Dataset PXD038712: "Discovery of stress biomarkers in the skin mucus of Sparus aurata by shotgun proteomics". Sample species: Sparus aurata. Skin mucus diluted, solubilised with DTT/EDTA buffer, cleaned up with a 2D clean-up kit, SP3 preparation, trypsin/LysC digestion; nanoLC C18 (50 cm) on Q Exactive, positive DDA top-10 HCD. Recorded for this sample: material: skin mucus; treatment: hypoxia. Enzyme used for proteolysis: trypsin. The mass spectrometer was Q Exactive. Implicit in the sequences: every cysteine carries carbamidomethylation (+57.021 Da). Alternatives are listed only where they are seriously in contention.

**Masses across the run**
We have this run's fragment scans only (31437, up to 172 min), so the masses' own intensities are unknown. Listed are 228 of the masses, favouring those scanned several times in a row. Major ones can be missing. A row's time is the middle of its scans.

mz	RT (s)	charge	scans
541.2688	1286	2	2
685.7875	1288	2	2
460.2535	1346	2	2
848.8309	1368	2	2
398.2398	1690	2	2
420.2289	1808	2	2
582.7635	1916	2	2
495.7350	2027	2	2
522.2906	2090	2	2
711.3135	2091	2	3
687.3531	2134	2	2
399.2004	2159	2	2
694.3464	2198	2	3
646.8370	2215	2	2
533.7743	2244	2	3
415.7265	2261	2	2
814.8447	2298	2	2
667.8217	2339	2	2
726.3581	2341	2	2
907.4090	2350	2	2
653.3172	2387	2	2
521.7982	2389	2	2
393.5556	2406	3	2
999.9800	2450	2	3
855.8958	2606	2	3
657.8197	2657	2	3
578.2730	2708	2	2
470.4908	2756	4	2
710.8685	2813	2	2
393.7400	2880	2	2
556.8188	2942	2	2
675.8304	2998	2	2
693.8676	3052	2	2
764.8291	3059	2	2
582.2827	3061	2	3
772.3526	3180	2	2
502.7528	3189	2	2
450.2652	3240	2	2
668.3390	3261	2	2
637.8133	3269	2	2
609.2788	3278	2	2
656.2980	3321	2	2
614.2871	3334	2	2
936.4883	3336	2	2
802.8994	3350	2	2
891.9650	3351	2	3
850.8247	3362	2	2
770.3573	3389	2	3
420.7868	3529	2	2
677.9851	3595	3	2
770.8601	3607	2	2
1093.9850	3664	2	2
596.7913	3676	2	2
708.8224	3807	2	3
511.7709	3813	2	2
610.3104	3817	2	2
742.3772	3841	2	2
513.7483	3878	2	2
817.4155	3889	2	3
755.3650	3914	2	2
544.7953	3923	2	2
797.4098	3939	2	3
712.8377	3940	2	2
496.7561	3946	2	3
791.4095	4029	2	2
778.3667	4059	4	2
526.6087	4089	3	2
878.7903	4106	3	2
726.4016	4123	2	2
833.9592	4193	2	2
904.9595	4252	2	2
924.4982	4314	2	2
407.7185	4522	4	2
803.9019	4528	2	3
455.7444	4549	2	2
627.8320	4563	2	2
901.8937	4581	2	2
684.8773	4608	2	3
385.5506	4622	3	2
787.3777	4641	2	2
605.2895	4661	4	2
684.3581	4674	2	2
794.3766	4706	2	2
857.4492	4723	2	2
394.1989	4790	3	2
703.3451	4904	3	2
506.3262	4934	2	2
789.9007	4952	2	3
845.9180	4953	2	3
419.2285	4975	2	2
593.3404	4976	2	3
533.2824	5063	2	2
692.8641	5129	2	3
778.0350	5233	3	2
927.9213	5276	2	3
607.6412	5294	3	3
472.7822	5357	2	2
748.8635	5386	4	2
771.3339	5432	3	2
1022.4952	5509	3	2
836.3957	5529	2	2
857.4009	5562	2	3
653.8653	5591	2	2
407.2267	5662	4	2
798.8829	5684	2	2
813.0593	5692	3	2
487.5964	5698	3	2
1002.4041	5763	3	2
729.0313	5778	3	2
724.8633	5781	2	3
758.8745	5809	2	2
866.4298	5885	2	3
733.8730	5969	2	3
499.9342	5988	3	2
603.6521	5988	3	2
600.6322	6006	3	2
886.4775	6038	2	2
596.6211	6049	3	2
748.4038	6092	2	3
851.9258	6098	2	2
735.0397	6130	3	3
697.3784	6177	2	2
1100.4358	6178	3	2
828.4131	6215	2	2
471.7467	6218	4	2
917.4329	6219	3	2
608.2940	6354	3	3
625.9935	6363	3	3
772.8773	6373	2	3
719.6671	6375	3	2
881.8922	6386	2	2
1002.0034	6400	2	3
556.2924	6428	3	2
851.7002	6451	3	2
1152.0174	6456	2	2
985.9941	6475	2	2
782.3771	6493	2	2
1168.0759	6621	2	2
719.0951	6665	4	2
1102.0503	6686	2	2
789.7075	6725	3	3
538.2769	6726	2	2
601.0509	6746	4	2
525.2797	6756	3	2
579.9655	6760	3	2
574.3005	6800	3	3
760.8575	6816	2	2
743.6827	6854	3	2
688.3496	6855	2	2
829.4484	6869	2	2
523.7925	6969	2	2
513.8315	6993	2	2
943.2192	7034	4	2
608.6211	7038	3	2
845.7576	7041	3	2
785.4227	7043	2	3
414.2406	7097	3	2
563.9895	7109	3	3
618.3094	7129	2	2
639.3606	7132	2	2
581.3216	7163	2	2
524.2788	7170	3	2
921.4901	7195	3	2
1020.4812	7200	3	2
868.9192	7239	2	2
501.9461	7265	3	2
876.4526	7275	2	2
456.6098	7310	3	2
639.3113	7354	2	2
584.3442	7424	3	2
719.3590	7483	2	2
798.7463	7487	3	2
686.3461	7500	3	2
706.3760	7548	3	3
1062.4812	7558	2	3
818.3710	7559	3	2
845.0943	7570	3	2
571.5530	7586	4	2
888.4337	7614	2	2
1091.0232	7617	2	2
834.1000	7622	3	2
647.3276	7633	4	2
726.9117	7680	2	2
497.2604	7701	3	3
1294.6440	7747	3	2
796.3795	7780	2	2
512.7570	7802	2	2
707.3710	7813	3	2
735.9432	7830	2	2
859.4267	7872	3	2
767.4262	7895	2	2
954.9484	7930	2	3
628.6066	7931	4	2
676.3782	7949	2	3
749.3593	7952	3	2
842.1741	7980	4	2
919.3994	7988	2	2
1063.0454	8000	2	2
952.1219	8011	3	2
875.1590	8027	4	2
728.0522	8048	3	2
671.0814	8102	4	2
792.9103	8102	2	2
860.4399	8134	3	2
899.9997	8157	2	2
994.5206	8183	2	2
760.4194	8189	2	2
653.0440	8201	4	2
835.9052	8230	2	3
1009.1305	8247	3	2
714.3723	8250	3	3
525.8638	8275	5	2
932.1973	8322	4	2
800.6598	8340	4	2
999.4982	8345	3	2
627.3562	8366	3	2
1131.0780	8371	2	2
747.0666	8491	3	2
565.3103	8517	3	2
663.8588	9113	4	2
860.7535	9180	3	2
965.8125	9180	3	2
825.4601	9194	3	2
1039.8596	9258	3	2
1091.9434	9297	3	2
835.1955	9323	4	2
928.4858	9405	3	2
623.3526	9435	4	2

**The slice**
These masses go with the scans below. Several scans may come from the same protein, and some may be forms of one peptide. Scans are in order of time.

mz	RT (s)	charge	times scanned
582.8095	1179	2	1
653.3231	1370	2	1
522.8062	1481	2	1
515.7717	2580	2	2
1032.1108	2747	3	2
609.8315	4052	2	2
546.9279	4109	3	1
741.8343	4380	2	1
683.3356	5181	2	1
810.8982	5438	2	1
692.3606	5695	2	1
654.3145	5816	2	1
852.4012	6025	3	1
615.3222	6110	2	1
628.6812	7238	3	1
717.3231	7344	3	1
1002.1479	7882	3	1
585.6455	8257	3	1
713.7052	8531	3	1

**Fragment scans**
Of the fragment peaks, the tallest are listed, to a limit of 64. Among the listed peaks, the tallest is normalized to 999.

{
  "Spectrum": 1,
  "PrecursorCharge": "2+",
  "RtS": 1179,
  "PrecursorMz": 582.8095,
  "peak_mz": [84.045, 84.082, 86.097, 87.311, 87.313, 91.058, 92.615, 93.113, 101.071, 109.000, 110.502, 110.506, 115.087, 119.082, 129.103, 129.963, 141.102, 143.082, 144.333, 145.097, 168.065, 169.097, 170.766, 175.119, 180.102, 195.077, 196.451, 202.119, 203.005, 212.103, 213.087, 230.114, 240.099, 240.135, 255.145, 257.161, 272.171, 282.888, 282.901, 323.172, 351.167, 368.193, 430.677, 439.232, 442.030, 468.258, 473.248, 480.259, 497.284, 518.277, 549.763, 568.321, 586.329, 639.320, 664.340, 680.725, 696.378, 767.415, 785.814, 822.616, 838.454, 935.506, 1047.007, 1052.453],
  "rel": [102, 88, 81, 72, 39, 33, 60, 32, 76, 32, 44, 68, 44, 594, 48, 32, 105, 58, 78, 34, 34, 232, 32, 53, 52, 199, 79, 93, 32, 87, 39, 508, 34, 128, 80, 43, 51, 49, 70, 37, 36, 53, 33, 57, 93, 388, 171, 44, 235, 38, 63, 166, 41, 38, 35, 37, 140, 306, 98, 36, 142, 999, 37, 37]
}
Candidates, best first:
#1 TQPAAQAPQPR (confident, 99%)
From: 3-phosphoinositide-dependent protein kinase 1 (PDPK1, A0A671WI23)
Annotation: y9 = 935.506; b2 = 230.114; y9++ = 468.258; y7 = 767.415; y4 = 497.284; int. PA = 169.097; y5 = 568.321; y8 = 838.454; y6 = 696.378; int. PAA = 240.135; int. PA-CO = 141.102; Imm-Q-NH3 = 84.045; a2 = 202.119; b2-H2O = 212.103; y2-NH3 = 255.145; Imm-Q = 101.071; int. AA = 143.082; int. PAAQA = 439.232; y1 = 175.119; int. QPAA = 368.193; y2 = 272.171; int. AA-CO = 115.087; y4-NH3 = 480.259; b2-NH3 = 213.087; int. PQP = 323.172

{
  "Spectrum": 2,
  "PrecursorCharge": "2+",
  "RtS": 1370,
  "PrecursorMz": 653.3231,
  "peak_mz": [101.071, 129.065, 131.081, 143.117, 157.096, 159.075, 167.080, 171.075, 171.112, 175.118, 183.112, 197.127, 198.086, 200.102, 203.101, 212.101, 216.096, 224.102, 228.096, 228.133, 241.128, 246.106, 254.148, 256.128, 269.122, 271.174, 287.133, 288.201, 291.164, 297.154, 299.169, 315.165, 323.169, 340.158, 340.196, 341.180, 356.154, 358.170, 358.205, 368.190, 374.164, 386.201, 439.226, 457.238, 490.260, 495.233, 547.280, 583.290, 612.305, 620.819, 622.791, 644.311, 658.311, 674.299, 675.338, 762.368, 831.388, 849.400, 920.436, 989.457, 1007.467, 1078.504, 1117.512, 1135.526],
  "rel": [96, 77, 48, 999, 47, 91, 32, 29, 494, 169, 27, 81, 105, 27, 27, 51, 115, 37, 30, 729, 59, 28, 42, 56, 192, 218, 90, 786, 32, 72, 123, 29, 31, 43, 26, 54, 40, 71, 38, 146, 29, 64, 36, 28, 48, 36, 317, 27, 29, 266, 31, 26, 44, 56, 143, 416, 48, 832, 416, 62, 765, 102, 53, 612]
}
Candidates, best first:
#1 AVGASASSQGSDLR (confident, 99%)
From: 3-phosphoinositide-dependent protein kinase 1 (PDPK1, A0A671WI23)
Annotation: a2 = 143.117; y8 = 849.400; y2 = 288.201; y10 = 1007.467; b3 = 228.133; y12 = 1135.526; b2 = 171.112; y7 = 762.368; y9 = 920.436; y5 = 547.280; y2-NH3 = 271.174; y1 = 175.118; b5-H2O = 368.190; y6 = 675.338; b4 = 299.169; int. SQ = 216.096; int. SQ-H2O = 198.086; y11 = 1078.504; Imm-Q = 101.071; int. AS = 159.075; int. GASA = 287.133; int. GA = 129.065; b5 = 386.201; y10-H2O = 989.457; y12-H2O = 1117.512; int. AS-CO = 131.081; y4 = 490.260; y8-H2O = 831.388; int. VG = 157.096; y6-NH3 = 658.311; a5 = 358.205; b6-H2O = 439.226; y10-H2O++ = 495.233; int. SAS-H2O = 228.096; int. VGAS = 315.165; int. ASSQ = 374.164; b6 = 457.238; int. SAS = 246.106; p-H2O++ = 644.311

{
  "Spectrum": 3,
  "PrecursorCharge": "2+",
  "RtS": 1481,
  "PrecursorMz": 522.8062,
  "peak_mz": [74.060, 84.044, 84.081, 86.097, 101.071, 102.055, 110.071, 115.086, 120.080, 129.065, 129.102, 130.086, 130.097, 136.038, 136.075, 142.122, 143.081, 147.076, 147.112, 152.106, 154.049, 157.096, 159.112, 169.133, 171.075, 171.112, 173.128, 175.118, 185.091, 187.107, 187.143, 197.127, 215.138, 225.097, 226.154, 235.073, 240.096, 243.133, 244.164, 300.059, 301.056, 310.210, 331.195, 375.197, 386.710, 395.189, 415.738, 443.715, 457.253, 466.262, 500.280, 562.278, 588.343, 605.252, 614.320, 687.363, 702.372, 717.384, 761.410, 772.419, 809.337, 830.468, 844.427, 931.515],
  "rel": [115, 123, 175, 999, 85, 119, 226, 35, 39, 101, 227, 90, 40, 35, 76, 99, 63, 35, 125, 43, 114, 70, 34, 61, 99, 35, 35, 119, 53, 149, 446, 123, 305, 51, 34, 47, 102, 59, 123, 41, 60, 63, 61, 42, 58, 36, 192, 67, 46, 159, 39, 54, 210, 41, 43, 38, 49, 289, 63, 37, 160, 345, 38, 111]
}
Candidates, best first:
#1 LTLETRPSK (confident, 98%)
From: Insulin-degrading enzyme (IDE, A0A671UB15)
Annotation: Imm-L/I = 86.097; a2 = 187.143; y7 = 830.468; b2 = 215.138; y6 = 717.384; y1-H2O = 129.102; y5 = 588.343; y7++ = 415.738; Imm-K-NH3 = 84.081; y8++ = 466.262; y1 = 147.112; Imm-E-H2O = 84.044; b2-H2O = 197.127; Imm-E = 102.055; Imm-T = 74.060; y8 = 931.515; y1-NH3 = 130.086; int. PS-CO = 157.096; b3-H2O = 310.210; y3 = 331.195; int. LE = 243.133; int. PS = 185.091; y8-H2O++ = 457.253; int. LETR = 500.280

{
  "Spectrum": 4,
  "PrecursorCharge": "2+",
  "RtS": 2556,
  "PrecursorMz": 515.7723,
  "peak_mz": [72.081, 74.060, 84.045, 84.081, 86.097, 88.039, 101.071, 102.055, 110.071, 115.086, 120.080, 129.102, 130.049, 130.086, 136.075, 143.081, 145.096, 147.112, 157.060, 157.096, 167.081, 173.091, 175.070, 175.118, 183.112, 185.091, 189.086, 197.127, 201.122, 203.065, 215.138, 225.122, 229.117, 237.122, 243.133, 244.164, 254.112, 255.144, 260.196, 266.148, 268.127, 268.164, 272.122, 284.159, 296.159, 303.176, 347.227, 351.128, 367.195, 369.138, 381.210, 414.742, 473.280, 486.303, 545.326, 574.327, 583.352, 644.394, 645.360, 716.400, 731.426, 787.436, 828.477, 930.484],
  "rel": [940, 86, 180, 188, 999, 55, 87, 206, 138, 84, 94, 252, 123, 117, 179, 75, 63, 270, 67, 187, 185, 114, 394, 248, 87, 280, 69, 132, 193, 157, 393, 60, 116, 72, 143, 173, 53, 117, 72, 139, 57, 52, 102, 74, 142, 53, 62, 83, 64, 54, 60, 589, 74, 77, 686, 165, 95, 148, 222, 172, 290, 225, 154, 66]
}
Candidates, best first:
#1 DSPSVPTSIK (confident, 99%)
From: Insulin-degrading enzyme (IDE, A0A671UB15)
Annotation: Imm-L/I = 86.097; Imm-V = 72.081; y5 = 545.326; y8++ = 414.742; a2 = 175.070; y7 = 731.426; int. SP = 185.091; y1 = 147.112; y1-H2O = 129.102; int. SI = 201.122; Imm-K-NH3 = 84.081; int. SP-CO = 157.096; int. SP-H2O = 167.081; b2 = 203.065; y8 = 828.477; y6 = 644.394; int. PSV-H2O = 266.148; int. VP = 197.127; y1-NH3 = 130.086; a3 = 272.122; int. SI-H2O = 183.112; Imm-T = 74.060; int. PSV = 284.159; y2 = 260.196; int. TS = 189.086; y3 = 347.227; int. PSVP = 381.210; a1 = 88.039; b4-H2O = 369.138

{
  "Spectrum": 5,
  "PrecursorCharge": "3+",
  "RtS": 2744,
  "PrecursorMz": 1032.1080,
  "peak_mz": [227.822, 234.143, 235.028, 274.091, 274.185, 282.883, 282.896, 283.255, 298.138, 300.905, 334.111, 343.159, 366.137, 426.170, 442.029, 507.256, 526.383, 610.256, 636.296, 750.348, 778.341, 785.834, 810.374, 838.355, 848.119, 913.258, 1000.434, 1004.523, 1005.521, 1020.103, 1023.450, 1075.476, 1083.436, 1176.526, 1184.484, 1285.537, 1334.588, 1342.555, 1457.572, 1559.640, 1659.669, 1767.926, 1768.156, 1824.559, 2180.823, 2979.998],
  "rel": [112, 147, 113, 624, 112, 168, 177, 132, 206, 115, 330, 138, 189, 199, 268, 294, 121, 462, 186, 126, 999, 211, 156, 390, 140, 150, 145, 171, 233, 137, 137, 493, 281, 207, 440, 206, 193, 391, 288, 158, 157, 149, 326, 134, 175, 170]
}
Candidates, best first:
#1 HSSNPSPAPAETGTTTTDGTTNMSDECLSK (confident, 99%)
From: Rho GTPase activating protein 27, like (arhgap27l, A0A671WHQ9)
Annotation: b8 = 778.341; b11 = 1075.476; b6 = 610.256; y10 = 1184.484; y12 = 1342.555; y7 = 838.355; y4 = 507.256; y13 = 1457.572; y9 = 1083.436; b12 = 1176.526; int. PAE = 298.138; y11 = 1285.537; b4 = 426.170; b14 = 1334.588; y5 = 636.296; y15 = 1659.669; y2 = 234.143; a8 = 750.348

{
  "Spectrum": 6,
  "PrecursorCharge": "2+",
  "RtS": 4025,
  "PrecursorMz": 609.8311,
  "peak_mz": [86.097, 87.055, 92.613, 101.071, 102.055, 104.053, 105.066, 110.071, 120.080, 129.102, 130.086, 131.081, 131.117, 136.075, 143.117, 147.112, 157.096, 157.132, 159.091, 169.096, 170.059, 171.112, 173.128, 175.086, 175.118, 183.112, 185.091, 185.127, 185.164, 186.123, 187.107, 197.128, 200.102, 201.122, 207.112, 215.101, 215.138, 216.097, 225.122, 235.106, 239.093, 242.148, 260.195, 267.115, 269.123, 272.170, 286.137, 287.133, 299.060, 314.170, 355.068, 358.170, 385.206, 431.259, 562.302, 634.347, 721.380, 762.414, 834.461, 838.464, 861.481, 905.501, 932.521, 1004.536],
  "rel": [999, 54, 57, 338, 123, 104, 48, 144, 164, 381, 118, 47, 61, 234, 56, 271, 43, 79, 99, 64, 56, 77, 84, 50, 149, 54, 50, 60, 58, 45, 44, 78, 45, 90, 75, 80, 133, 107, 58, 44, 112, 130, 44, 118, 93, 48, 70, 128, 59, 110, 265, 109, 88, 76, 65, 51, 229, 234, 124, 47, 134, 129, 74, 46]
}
Candidates, best first:
#1 ASQAVSLMGNIK (confident, 99%)
From: D-2-hydroxyglutarate dehydrogenase, mitochondrial (D2HGDH, A0A671YKE4)
Annotation: Imm-L/I = 86.097; y1-H2O = 129.102; Imm-Q = 101.071; y1 = 147.112; y7 = 762.414; y8 = 861.481; b3 = 287.133; y1-NH3 = 130.086; b4 = 358.170; Imm-M = 104.053; b3-H2O = 269.123; y4 = 431.259; y9 = 932.521; y5 = 562.302; Imm-N = 87.055; a2 = 131.081; y2 = 260.195

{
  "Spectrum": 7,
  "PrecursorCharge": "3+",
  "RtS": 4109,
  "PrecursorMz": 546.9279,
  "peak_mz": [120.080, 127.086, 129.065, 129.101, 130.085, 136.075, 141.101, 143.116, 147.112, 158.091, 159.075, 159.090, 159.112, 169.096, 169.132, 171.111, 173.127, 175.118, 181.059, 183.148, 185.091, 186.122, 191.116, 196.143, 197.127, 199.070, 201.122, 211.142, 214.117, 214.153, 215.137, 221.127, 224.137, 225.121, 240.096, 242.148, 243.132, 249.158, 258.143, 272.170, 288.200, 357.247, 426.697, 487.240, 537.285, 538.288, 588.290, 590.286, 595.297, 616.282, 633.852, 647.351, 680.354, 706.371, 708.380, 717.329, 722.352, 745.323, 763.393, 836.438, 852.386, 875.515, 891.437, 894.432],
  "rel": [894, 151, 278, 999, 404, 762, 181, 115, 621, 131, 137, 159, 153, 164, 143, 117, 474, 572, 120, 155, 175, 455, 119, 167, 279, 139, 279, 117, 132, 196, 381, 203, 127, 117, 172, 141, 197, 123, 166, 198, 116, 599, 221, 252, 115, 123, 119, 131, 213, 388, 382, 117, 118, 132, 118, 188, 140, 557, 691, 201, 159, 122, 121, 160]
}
Candidates, best first:
#1 RIGCEEMGGYEPLK (confident, 99%)
From: 3-phosphoinositide-dependent protein kinase 1 (PDPK1, A0A671WI23)
Annotation: y1-H2O = 129.101; Imm-Y = 136.075; y7 = 763.393; y1 = 147.112; y3 = 357.247; b6 = 745.323; y1-NH3 = 130.085; b5 = 616.282; b4 = 487.240; a6 = 717.329; y8 = 894.432; b2-NH3++ = 127.086; y6 = 706.371; a5 = 588.290

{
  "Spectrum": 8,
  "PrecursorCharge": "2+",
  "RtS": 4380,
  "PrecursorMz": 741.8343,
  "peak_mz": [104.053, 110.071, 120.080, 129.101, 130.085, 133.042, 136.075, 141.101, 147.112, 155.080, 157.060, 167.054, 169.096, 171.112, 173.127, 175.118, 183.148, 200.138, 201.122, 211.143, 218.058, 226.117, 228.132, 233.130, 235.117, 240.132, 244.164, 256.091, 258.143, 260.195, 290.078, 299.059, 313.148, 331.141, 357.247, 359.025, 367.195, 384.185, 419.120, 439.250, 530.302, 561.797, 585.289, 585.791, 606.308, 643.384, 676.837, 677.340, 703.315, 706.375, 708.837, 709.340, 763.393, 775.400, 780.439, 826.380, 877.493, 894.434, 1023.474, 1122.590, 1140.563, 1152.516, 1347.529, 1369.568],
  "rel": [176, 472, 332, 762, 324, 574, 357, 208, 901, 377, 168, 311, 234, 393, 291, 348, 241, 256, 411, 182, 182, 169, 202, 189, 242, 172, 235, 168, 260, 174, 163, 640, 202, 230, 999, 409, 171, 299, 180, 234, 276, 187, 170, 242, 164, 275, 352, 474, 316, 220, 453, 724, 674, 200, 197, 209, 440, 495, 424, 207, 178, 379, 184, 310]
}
Compared with scan 7, this peptide measures about 156.11 Da lighter. Shared peaks include that scan's y1, y3, y6, y7 and y8. Shifted by that mass: that scan's b4 to 331.141 (b3 here).
Candidates, best first:
#1 IGCEEMGGYEPLK (confident, 99%)
From: 3-phosphoinositide-dependent protein kinase 1 (PDPK1, A0A671WI23)
Annotation: y3 = 357.247; y1 = 147.112; y1-H2O = 129.101; y7 = 763.393; Imm-C(cam) = 133.042; y8 = 894.434; y9 = 1023.474; b2 = 171.112; y10 = 1152.516; Imm-Y = 136.075; y1-NH3 = 130.085; y12 = 1369.568; b3 = 331.141; y6 = 706.375; int. CEE = 419.120; Imm-M = 104.053; y2 = 260.195

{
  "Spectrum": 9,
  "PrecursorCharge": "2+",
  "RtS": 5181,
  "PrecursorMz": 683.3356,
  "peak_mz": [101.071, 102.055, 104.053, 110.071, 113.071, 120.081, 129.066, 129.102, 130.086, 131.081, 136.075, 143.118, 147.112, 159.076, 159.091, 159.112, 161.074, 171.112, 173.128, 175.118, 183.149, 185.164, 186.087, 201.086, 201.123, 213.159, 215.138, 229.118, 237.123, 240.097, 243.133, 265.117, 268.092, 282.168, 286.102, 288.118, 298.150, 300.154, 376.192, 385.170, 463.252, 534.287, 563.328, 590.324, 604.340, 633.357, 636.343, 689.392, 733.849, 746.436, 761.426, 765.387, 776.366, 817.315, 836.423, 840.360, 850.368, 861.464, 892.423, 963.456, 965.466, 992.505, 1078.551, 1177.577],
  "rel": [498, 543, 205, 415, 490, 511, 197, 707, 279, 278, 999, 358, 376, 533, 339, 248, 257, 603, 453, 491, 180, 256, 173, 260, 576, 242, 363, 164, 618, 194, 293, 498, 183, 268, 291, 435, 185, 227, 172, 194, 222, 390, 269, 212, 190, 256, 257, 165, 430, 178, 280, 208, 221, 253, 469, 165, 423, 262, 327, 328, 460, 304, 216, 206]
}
Candidates, best first:
#1 SAELEAESNLFR (confident, 99%)
From: Ras association domain family member 6 (rassf6, A0A671VXJ3)
Annotation: Imm-E = 102.055; b2 = 159.076; Imm-F = 120.081; y1 = 175.118; y7 = 836.423; y8 = 965.466; b3 = 288.118; a2 = 131.081; y5 = 636.343; y9 = 1078.551; y6 = 765.387

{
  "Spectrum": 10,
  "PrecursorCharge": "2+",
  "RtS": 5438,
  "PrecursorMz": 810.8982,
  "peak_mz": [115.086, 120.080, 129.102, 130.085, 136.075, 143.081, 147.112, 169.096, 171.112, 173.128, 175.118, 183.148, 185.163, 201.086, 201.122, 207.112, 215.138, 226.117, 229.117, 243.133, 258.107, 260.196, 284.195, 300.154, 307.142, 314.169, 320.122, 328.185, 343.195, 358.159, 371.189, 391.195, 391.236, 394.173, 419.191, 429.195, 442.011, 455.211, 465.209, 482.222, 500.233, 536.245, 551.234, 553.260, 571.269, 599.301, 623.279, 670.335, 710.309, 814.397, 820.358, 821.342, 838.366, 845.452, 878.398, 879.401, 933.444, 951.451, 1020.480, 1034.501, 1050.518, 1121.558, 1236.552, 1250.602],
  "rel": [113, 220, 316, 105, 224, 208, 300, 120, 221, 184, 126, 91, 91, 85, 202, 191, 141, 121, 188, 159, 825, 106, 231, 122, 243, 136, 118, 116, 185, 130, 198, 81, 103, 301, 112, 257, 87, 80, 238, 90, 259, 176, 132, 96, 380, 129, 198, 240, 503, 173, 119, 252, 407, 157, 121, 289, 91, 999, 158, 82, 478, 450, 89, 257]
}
Candidates, best first:
#1 AADLEAVIQSSAASCK (confident, 99%)
From: E3 ubiquitin-protein ligase RNF114 (RNF114, A0A671WF75)
Annotation: y9 = 951.451; b3 = 258.107; y7 = 710.309; y10 = 1050.518; y11 = 1121.558; y8 = 838.366; b6 = 571.269; y1-H2O = 129.102; y3 = 394.173; y1 = 147.112; b5 = 500.233; y12 = 1250.602; int. ADLE = 429.195; y8-NH3 = 821.342; y2 = 307.142; b7 = 670.335; y4 = 465.209; int. AVI = 284.195; int. AV = 171.112; b2 = 143.081; int. DL-CO = 201.122; b4 = 371.189; y6 = 623.279; int. DL = 229.117; a4 = 343.195; y5 = 536.245; int. LE = 243.133; int. LE-CO = 215.138; int. LEA = 314.169; int. DLE = 358.159; int. ADL = 300.154; y8-H2O = 820.358; a2 = 115.086; y1-NH3 = 130.085; b6-H2O = 553.260; y9-H2O = 933.444; b5-H2O = 482.222; int. EA = 201.086

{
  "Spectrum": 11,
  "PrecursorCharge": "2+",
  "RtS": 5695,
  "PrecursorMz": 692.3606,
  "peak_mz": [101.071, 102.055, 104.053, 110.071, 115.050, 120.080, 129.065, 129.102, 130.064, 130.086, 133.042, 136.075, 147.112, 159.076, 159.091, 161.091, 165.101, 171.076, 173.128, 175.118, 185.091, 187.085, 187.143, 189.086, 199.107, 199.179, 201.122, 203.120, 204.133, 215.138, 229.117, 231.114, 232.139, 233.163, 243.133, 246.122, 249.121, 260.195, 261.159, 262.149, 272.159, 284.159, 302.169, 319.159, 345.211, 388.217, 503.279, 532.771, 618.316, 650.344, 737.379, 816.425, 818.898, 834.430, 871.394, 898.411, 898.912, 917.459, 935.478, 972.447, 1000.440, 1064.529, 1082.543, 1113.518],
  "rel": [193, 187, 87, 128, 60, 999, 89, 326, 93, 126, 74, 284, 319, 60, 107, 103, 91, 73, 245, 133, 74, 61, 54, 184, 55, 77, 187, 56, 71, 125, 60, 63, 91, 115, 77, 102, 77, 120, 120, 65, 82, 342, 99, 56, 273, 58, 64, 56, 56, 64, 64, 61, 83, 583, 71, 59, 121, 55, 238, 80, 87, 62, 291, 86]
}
Candidates, best first:
#1 TSIFTPSFGTPTK (confident, 99%)
From: Ras association domain family member 6 (rassf6, A0A671VXJ3)
Annotation: Imm-F = 120.080; y8 = 834.430; b3-H2O = 284.159; y1-H2O = 129.102; y1 = 147.112; y10 = 1082.543; y3 = 345.211; int. SI-CO = 173.128; y9 = 935.478; int. SI = 201.122; b2 = 189.086; y1-NH3 = 130.086; int. IF = 261.159; int. IF-CO = 233.163; a2 = 161.091; b3 = 302.169; int. FT = 249.121; int. PS = 185.091; b2-H2O = 171.076; y5 = 503.279; y6 = 650.344; y7 = 737.379; y10-H2O = 1064.529; y8-H2O = 816.425; int. GT = 159.076; y10-H2O++ = 532.771; int. TP = 199.107; y9-H2O = 917.459

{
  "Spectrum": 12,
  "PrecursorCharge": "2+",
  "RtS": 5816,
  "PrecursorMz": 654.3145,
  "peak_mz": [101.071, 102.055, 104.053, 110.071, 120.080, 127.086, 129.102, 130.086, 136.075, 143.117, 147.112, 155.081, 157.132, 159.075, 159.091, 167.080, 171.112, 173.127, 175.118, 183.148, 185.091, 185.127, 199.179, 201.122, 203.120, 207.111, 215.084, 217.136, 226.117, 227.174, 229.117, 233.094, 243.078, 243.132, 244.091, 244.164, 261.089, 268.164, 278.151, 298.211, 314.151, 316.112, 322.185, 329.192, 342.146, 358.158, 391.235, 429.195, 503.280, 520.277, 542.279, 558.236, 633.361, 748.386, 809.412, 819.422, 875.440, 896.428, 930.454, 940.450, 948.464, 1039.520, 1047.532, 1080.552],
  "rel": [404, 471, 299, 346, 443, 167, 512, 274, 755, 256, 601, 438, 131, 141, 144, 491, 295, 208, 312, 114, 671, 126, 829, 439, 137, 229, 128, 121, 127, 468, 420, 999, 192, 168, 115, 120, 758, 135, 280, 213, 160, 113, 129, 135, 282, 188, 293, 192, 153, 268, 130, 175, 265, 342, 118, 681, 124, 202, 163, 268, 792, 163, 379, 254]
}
Candidates, best first:
#1 EMVEADIELMK (confident, 99%)
From: GDP-mannose 4,6 dehydratase (GMDS, A0A671VVN5)
Annotation: a2 = 233.094; y8 = 948.464; b2 = 261.089; y7 = 819.422; y1 = 147.112; y1-H2O = 129.102; a1 = 102.055; y9 = 1047.532; y6 = 748.386; Imm-M = 104.053; y3 = 391.235; b3-H2O = 342.146; y2 = 278.151; y1-NH3 = 130.086; y4 = 520.277; y5 = 633.361; int. EADI = 429.195; b2-H2O = 243.078; int. DIE = 358.158; y8-H2O = 930.454; int. EAD = 316.112

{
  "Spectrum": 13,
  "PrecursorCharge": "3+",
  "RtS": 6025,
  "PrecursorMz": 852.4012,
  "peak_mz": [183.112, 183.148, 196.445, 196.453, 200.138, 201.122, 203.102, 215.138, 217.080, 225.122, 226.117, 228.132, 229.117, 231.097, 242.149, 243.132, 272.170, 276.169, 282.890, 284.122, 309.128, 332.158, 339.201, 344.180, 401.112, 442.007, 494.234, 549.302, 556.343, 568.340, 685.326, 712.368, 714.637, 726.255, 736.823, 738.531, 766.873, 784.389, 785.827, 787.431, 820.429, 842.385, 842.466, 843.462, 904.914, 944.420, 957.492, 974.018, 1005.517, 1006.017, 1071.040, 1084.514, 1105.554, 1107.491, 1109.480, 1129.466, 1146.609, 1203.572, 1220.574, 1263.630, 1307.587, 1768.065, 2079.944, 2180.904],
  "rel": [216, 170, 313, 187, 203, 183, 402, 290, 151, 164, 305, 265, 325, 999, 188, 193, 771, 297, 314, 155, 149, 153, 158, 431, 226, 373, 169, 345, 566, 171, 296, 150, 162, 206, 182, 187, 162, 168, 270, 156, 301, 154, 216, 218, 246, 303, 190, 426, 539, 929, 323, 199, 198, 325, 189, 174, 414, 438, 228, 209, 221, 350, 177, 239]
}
Candidates, best first:
#1 FKIENDPQEFSLYCVHQSGEK (probable, 90%)
From: Ras association domain family member 6 (rassf6, A0A671VXJ3)
Annotation: y9 = 1107.491; y8 = 944.420; b2 = 276.169; y6 = 685.326; y15++ = 904.914; y10 = 1220.574; y11 = 1307.587; y7 = 784.389

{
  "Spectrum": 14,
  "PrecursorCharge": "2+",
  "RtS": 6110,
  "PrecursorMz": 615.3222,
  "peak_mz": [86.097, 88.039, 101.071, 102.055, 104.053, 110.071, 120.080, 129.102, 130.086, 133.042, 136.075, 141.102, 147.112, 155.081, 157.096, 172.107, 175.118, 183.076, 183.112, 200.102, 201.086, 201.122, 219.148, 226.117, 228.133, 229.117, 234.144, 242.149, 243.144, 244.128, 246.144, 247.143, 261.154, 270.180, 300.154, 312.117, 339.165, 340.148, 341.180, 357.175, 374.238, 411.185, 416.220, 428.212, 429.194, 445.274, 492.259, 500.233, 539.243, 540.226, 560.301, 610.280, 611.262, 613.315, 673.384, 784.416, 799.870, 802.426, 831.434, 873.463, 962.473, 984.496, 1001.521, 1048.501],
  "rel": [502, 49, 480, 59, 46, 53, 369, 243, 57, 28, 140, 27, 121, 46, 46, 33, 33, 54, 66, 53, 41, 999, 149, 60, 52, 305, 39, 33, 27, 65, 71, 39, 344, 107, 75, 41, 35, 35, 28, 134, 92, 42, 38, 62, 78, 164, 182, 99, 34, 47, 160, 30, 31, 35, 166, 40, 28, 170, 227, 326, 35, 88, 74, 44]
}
Candidates, best first:
#1 DLQAELDAINK (confident, 99%)
From: Occludin a (OCLN, A0A671TRS2)
Annotation: a2 = 201.122; Imm-L/I = 86.097; Imm-Q = 101.071; y2 = 261.154; y8 = 873.463; b2 = 229.117; y1-H2O = 129.102; y9-H2O++ = 492.259; y7 = 802.426; y6 = 673.384; y4 = 445.274; y5 = 560.301; b3 = 357.175; y1 = 147.112; y3 = 374.238; y9-NH3 = 984.496; int. AELD = 429.194; int. LDA = 300.154; y9 = 1001.521; y2-NH3 = 244.128; b4 = 428.212; Imm-E = 102.055; y1-NH3 = 130.086; int. AE-H2O = 183.076; int. QA = 200.102; int. IN = 228.133; a1 = 88.039; b5-NH3 = 540.226; b4-NH3 = 411.185; int. AE = 201.086; y7-H2O = 784.416; b3-NH3 = 340.148; b3-H2O = 339.165; b5-H2O = 539.243; int. QA-CO = 172.107; int. LQ = 242.149; y2-H2O = 243.144

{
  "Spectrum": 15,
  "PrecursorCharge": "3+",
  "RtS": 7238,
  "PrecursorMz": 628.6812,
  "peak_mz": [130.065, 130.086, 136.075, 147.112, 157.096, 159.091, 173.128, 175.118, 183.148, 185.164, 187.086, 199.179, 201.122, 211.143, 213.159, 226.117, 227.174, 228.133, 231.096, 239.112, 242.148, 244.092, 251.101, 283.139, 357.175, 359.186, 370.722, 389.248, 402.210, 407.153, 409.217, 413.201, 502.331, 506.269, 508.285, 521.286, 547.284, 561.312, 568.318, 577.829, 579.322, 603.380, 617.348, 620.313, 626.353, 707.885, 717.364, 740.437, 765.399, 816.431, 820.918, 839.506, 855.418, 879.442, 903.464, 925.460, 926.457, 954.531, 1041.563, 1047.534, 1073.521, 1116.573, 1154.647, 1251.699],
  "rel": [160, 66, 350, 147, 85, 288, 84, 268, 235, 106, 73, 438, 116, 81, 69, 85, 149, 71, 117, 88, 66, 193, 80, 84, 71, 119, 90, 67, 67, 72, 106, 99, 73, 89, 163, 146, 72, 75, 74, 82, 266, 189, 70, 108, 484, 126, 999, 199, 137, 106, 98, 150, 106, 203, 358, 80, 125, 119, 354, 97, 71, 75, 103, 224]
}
Candidates, best first:
#1 LLQDYPISDVHTILTR (confident, 99%)
From: TBC1 domain family member 13 (TBC1D13, A0A671YGB6)
Annotation: y11++ = 626.353; a2 = 199.179; y9 = 1041.563; Imm-Y = 136.075; y1 = 175.118; y11 = 1251.699; y6 = 740.437; y5 = 603.380; y7 = 839.506; b2 = 227.174; y9++ = 521.286; y13++ = 765.399; y12++ = 707.885; y8 = 954.531; y10 = 1154.647; int. PISD = 413.201; y14-NH3++ = 820.918; y6++ = 370.722; y10++ = 577.829; y4 = 502.331; int. QDY = 407.153; int. LQD = 357.175; y11-H2O++ = 617.348; y3 = 389.248
Likely interfering peptide: HTVAVAWGGVSVPNSPFR [z=3] - b2 = 239.112; b4 = 409.217; y4 = 506.269; b5 = 508.285; b6 = 579.322; y5 = 620.313; y6 = 717.364; y7 = 816.431; b9 = 879.442; y8 = 903.464; y11 = 1116.573

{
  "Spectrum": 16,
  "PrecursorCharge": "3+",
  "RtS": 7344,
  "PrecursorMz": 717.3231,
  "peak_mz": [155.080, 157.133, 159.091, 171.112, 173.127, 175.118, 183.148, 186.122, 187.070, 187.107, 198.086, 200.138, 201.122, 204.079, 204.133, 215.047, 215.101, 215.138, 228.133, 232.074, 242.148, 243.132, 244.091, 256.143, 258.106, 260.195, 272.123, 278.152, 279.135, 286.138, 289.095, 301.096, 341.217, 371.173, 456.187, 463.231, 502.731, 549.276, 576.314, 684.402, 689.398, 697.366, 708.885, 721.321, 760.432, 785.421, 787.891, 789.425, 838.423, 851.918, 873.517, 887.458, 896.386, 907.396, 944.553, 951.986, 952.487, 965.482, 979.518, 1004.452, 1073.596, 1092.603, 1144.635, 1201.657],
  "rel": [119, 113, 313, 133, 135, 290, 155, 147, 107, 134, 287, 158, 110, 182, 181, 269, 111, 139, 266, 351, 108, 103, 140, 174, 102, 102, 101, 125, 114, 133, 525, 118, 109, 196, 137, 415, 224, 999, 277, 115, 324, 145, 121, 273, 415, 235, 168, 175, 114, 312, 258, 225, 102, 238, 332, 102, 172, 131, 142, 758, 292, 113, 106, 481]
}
Candidates, best first:
#1 QVVCPICASMPWGDPNYR (probable, 90%)
From: E3 ubiquitin-protein ligase RNF114 (RNF114, A0A671WF75)
Annotation: y4 = 549.276; y8 = 1004.452; Imm-W = 159.091; y1 = 175.118; y6 = 721.321; b2 = 228.133; y7 = 907.396; y8++ = 502.731; int. CPI = 371.173; a2 = 200.138; b6 = 697.366; int. PWGD = 456.187

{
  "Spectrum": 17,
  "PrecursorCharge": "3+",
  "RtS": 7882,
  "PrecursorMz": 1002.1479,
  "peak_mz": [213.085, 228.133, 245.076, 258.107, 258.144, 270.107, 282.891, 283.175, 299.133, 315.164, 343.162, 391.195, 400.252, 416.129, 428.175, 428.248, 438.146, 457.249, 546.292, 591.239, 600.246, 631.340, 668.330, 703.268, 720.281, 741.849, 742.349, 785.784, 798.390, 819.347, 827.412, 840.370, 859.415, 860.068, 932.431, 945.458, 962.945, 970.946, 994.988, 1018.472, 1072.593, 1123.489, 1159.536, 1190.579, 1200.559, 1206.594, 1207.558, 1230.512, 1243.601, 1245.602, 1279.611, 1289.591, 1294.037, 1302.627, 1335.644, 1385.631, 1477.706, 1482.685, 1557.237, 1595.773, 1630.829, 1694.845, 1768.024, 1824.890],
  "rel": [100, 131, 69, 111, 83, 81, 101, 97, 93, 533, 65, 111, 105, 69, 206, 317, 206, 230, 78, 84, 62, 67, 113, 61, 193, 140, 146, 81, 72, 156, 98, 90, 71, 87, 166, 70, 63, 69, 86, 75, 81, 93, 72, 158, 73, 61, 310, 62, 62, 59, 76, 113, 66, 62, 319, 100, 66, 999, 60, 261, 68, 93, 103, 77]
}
Candidates, best first:
#1 SLNLYPSNEYEVLPSGSEAHWEVVER (probable, 90%)
From: TBC1 domain family member 13 (TBC1D13, A0A671YGB6)
Annotation: y13 = 1482.685; b3 = 315.164; b4 = 428.248; y21++ = 1207.558; y14 = 1595.773; int. PSNE = 428.175; int. PSNEYE = 720.281; y13++ isotope = 742.349; y13++ = 741.849; int. NLY = 391.195; a4 = 400.252; y12 = 1385.631; int. PSN = 299.133; y15 = 1694.845; int. PSNEY = 591.239; b9 = 1018.472; y14++ = 798.390; y5 = 631.340

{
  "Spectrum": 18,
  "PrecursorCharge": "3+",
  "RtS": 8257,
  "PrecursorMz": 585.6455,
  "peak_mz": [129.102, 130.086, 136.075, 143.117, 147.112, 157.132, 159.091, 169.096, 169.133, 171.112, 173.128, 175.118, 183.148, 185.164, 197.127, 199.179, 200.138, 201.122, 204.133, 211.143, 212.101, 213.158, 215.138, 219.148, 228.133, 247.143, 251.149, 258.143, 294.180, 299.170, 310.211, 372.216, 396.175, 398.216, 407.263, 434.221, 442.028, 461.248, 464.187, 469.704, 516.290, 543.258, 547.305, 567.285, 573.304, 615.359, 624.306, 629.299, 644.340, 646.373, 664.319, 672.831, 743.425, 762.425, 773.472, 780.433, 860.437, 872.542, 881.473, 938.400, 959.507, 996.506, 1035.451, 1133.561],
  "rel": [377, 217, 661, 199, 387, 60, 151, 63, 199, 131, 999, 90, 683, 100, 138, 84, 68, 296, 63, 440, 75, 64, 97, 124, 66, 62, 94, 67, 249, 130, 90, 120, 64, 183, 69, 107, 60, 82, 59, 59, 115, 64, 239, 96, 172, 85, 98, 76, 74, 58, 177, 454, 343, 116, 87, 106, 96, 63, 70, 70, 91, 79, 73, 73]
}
Candidates, best first:
#1 SLPLPNHDTMELLFK (confident, 99%)
From: Rho GTPase activating protein 27, like (arhgap27l, A0A671WHQ9)
Annotation: a2 = 173.128; y11++ = 672.831; y1 = 147.112; y1-H2O = 129.102; b2 = 201.122; y2 = 294.180; y1-NH3 = 130.086; y11-NH3++ = 664.319; y6-H2O = 762.425; y6 = 780.433; y10++ = 624.306; y9++ = 567.285; y8 = 996.506; y9 = 1133.561; y7 = 881.473; y3 = 407.263; y3++ = 204.133; int. PNHD = 464.187

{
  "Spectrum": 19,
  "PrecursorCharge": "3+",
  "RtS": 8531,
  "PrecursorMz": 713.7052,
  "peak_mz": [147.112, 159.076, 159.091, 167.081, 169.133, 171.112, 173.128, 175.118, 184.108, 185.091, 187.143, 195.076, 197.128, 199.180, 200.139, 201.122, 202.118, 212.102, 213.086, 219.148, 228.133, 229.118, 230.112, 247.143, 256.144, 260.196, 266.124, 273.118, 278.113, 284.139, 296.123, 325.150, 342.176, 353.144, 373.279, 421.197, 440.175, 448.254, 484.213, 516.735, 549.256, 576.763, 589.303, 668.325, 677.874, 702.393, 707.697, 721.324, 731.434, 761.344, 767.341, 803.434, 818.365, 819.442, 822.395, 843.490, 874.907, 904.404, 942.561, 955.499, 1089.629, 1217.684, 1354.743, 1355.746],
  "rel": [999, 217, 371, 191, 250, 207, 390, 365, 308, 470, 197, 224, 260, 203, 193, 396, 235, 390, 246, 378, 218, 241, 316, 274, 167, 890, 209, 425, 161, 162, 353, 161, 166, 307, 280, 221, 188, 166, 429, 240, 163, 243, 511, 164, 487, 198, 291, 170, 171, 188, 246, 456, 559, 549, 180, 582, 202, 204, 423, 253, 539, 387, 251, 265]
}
Candidates, best first:
#1 QTTGNPWHQFVENNLILK (confident, 99%)
From: 3-phosphoinositide-dependent protein kinase 1 (PDPK1, A0A671WI23)
Annotation: y1 = 147.112; y2 = 260.196; y7 = 843.490; b14-H2O++ = 818.365; y13++ = 819.442; y9 = 1089.629; y11++ = 677.874; b5-H2O = 484.213; int. TGN = 273.118; y8 = 942.561; int. VE-CO = 201.122; b2-H2O = 212.102; y10 = 1217.684; int. FV-CO = 219.148; Imm-W = 159.091; b2 = 230.112; p-H2O+++ = 707.697; y3 = 373.279; int. FV = 247.143; y11 isotope = 1355.746; y16++ = 955.499; y11 = 1354.743; b2-NH3 = 213.086; b7-H2O = 767.341; int. VE = 229.118; b9-H2O++ = 516.735; a2 = 202.118; int. PWH = 421.197; int. NL = 228.133; int. TG = 159.076; int. HQ = 266.124; b8-H2O = 904.404; b15-H2O++ = 874.907; y3++ = 187.143; int. NL-CO = 200.139; b13-H2O++ = 761.344; int. PW-CO = 256.144; int. NNL = 342.176; int. PWHQ = 549.256; int. PW = 284.139

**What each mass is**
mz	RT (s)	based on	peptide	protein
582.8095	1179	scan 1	TQPAAQAPQPR	PDPK1
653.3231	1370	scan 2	AVGASASSQGSDLR	PDPK1
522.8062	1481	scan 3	LTLETRPSK	IDE
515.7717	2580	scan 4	DSPSVPTSIK	IDE
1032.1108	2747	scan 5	HSSNPSPAPAETGTTTTDGTTNMSDECLSK	arhgap27l
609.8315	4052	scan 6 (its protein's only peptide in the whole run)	ASQAVSLMGNIK	D2HGDH (rests on one peptide)
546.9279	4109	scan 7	RIGCEEMGGYEPLK	PDPK1
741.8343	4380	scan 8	IGCEEMGGYEPLK	PDPK1
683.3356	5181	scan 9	SAELEAESNLFR	rassf6
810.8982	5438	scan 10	AADLEAVIQSSAASCK	RNF114
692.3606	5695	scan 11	TSIFTPSFGTPTK	rassf6
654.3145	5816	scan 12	EMVEADIELMK	GMDS
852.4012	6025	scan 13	FKIENDPQEFSLYCVHQSGEK	rassf6
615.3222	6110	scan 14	DLQAELDAINK	OCLN
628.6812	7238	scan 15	LLQDYPISDVHTILTR	TBC1D13
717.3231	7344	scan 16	QVVCPICASMPWGDPNYR	RNF114
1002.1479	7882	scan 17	SLNLYPSNEYEVLPSGSEAHWEVVER	TBC1D13
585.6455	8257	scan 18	SLPLPNHDTMELLFK	arhgap27l
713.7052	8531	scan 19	QTTGNPWHQFVENNLILK	PDPK1

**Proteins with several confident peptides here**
- Scans 1, 2, 7, 8 and 19: 5 peptides of 3-phosphoinositide-dependent protein kinase 1 (PDPK1, A0A671WI23). These scans cover residues 85-109, 358-371 and 476-493 of its 589 residues.
- Scans 3 and 4: 2 peptides of Insulin-degrading enzyme (IDE, A0A671UB15). These scans cover residues 221-229 and 541-550 of its 1017 residues.
- Scans 5 and 18: 2 peptides of Rho GTPase activating protein 27, like (arhgap27l, A0A671WHQ9). These scans cover residues 172-201 and 959-973 of its 1035 residues.
- Scans 9, 11 and 13: 3 peptides of Ras association domain family member 6 (rassf6, A0A671VXJ3). These scans cover residues 148-159, 199-211 and 231-251 of its 346 residues.
- Scans 10 and 16: 2 peptides of E3 ubiquitin-protein ligase RNF114 (RNF114, A0A671WF75). These scans cover residues 76-91 and 169-186 of its 227 residues.
- Scans 15 and 17: 2 peptides of TBC1 domain family member 13 (TBC1D13, A0A671YGB6). These scans cover residues 189-214 and 378-393 of its 401 residues.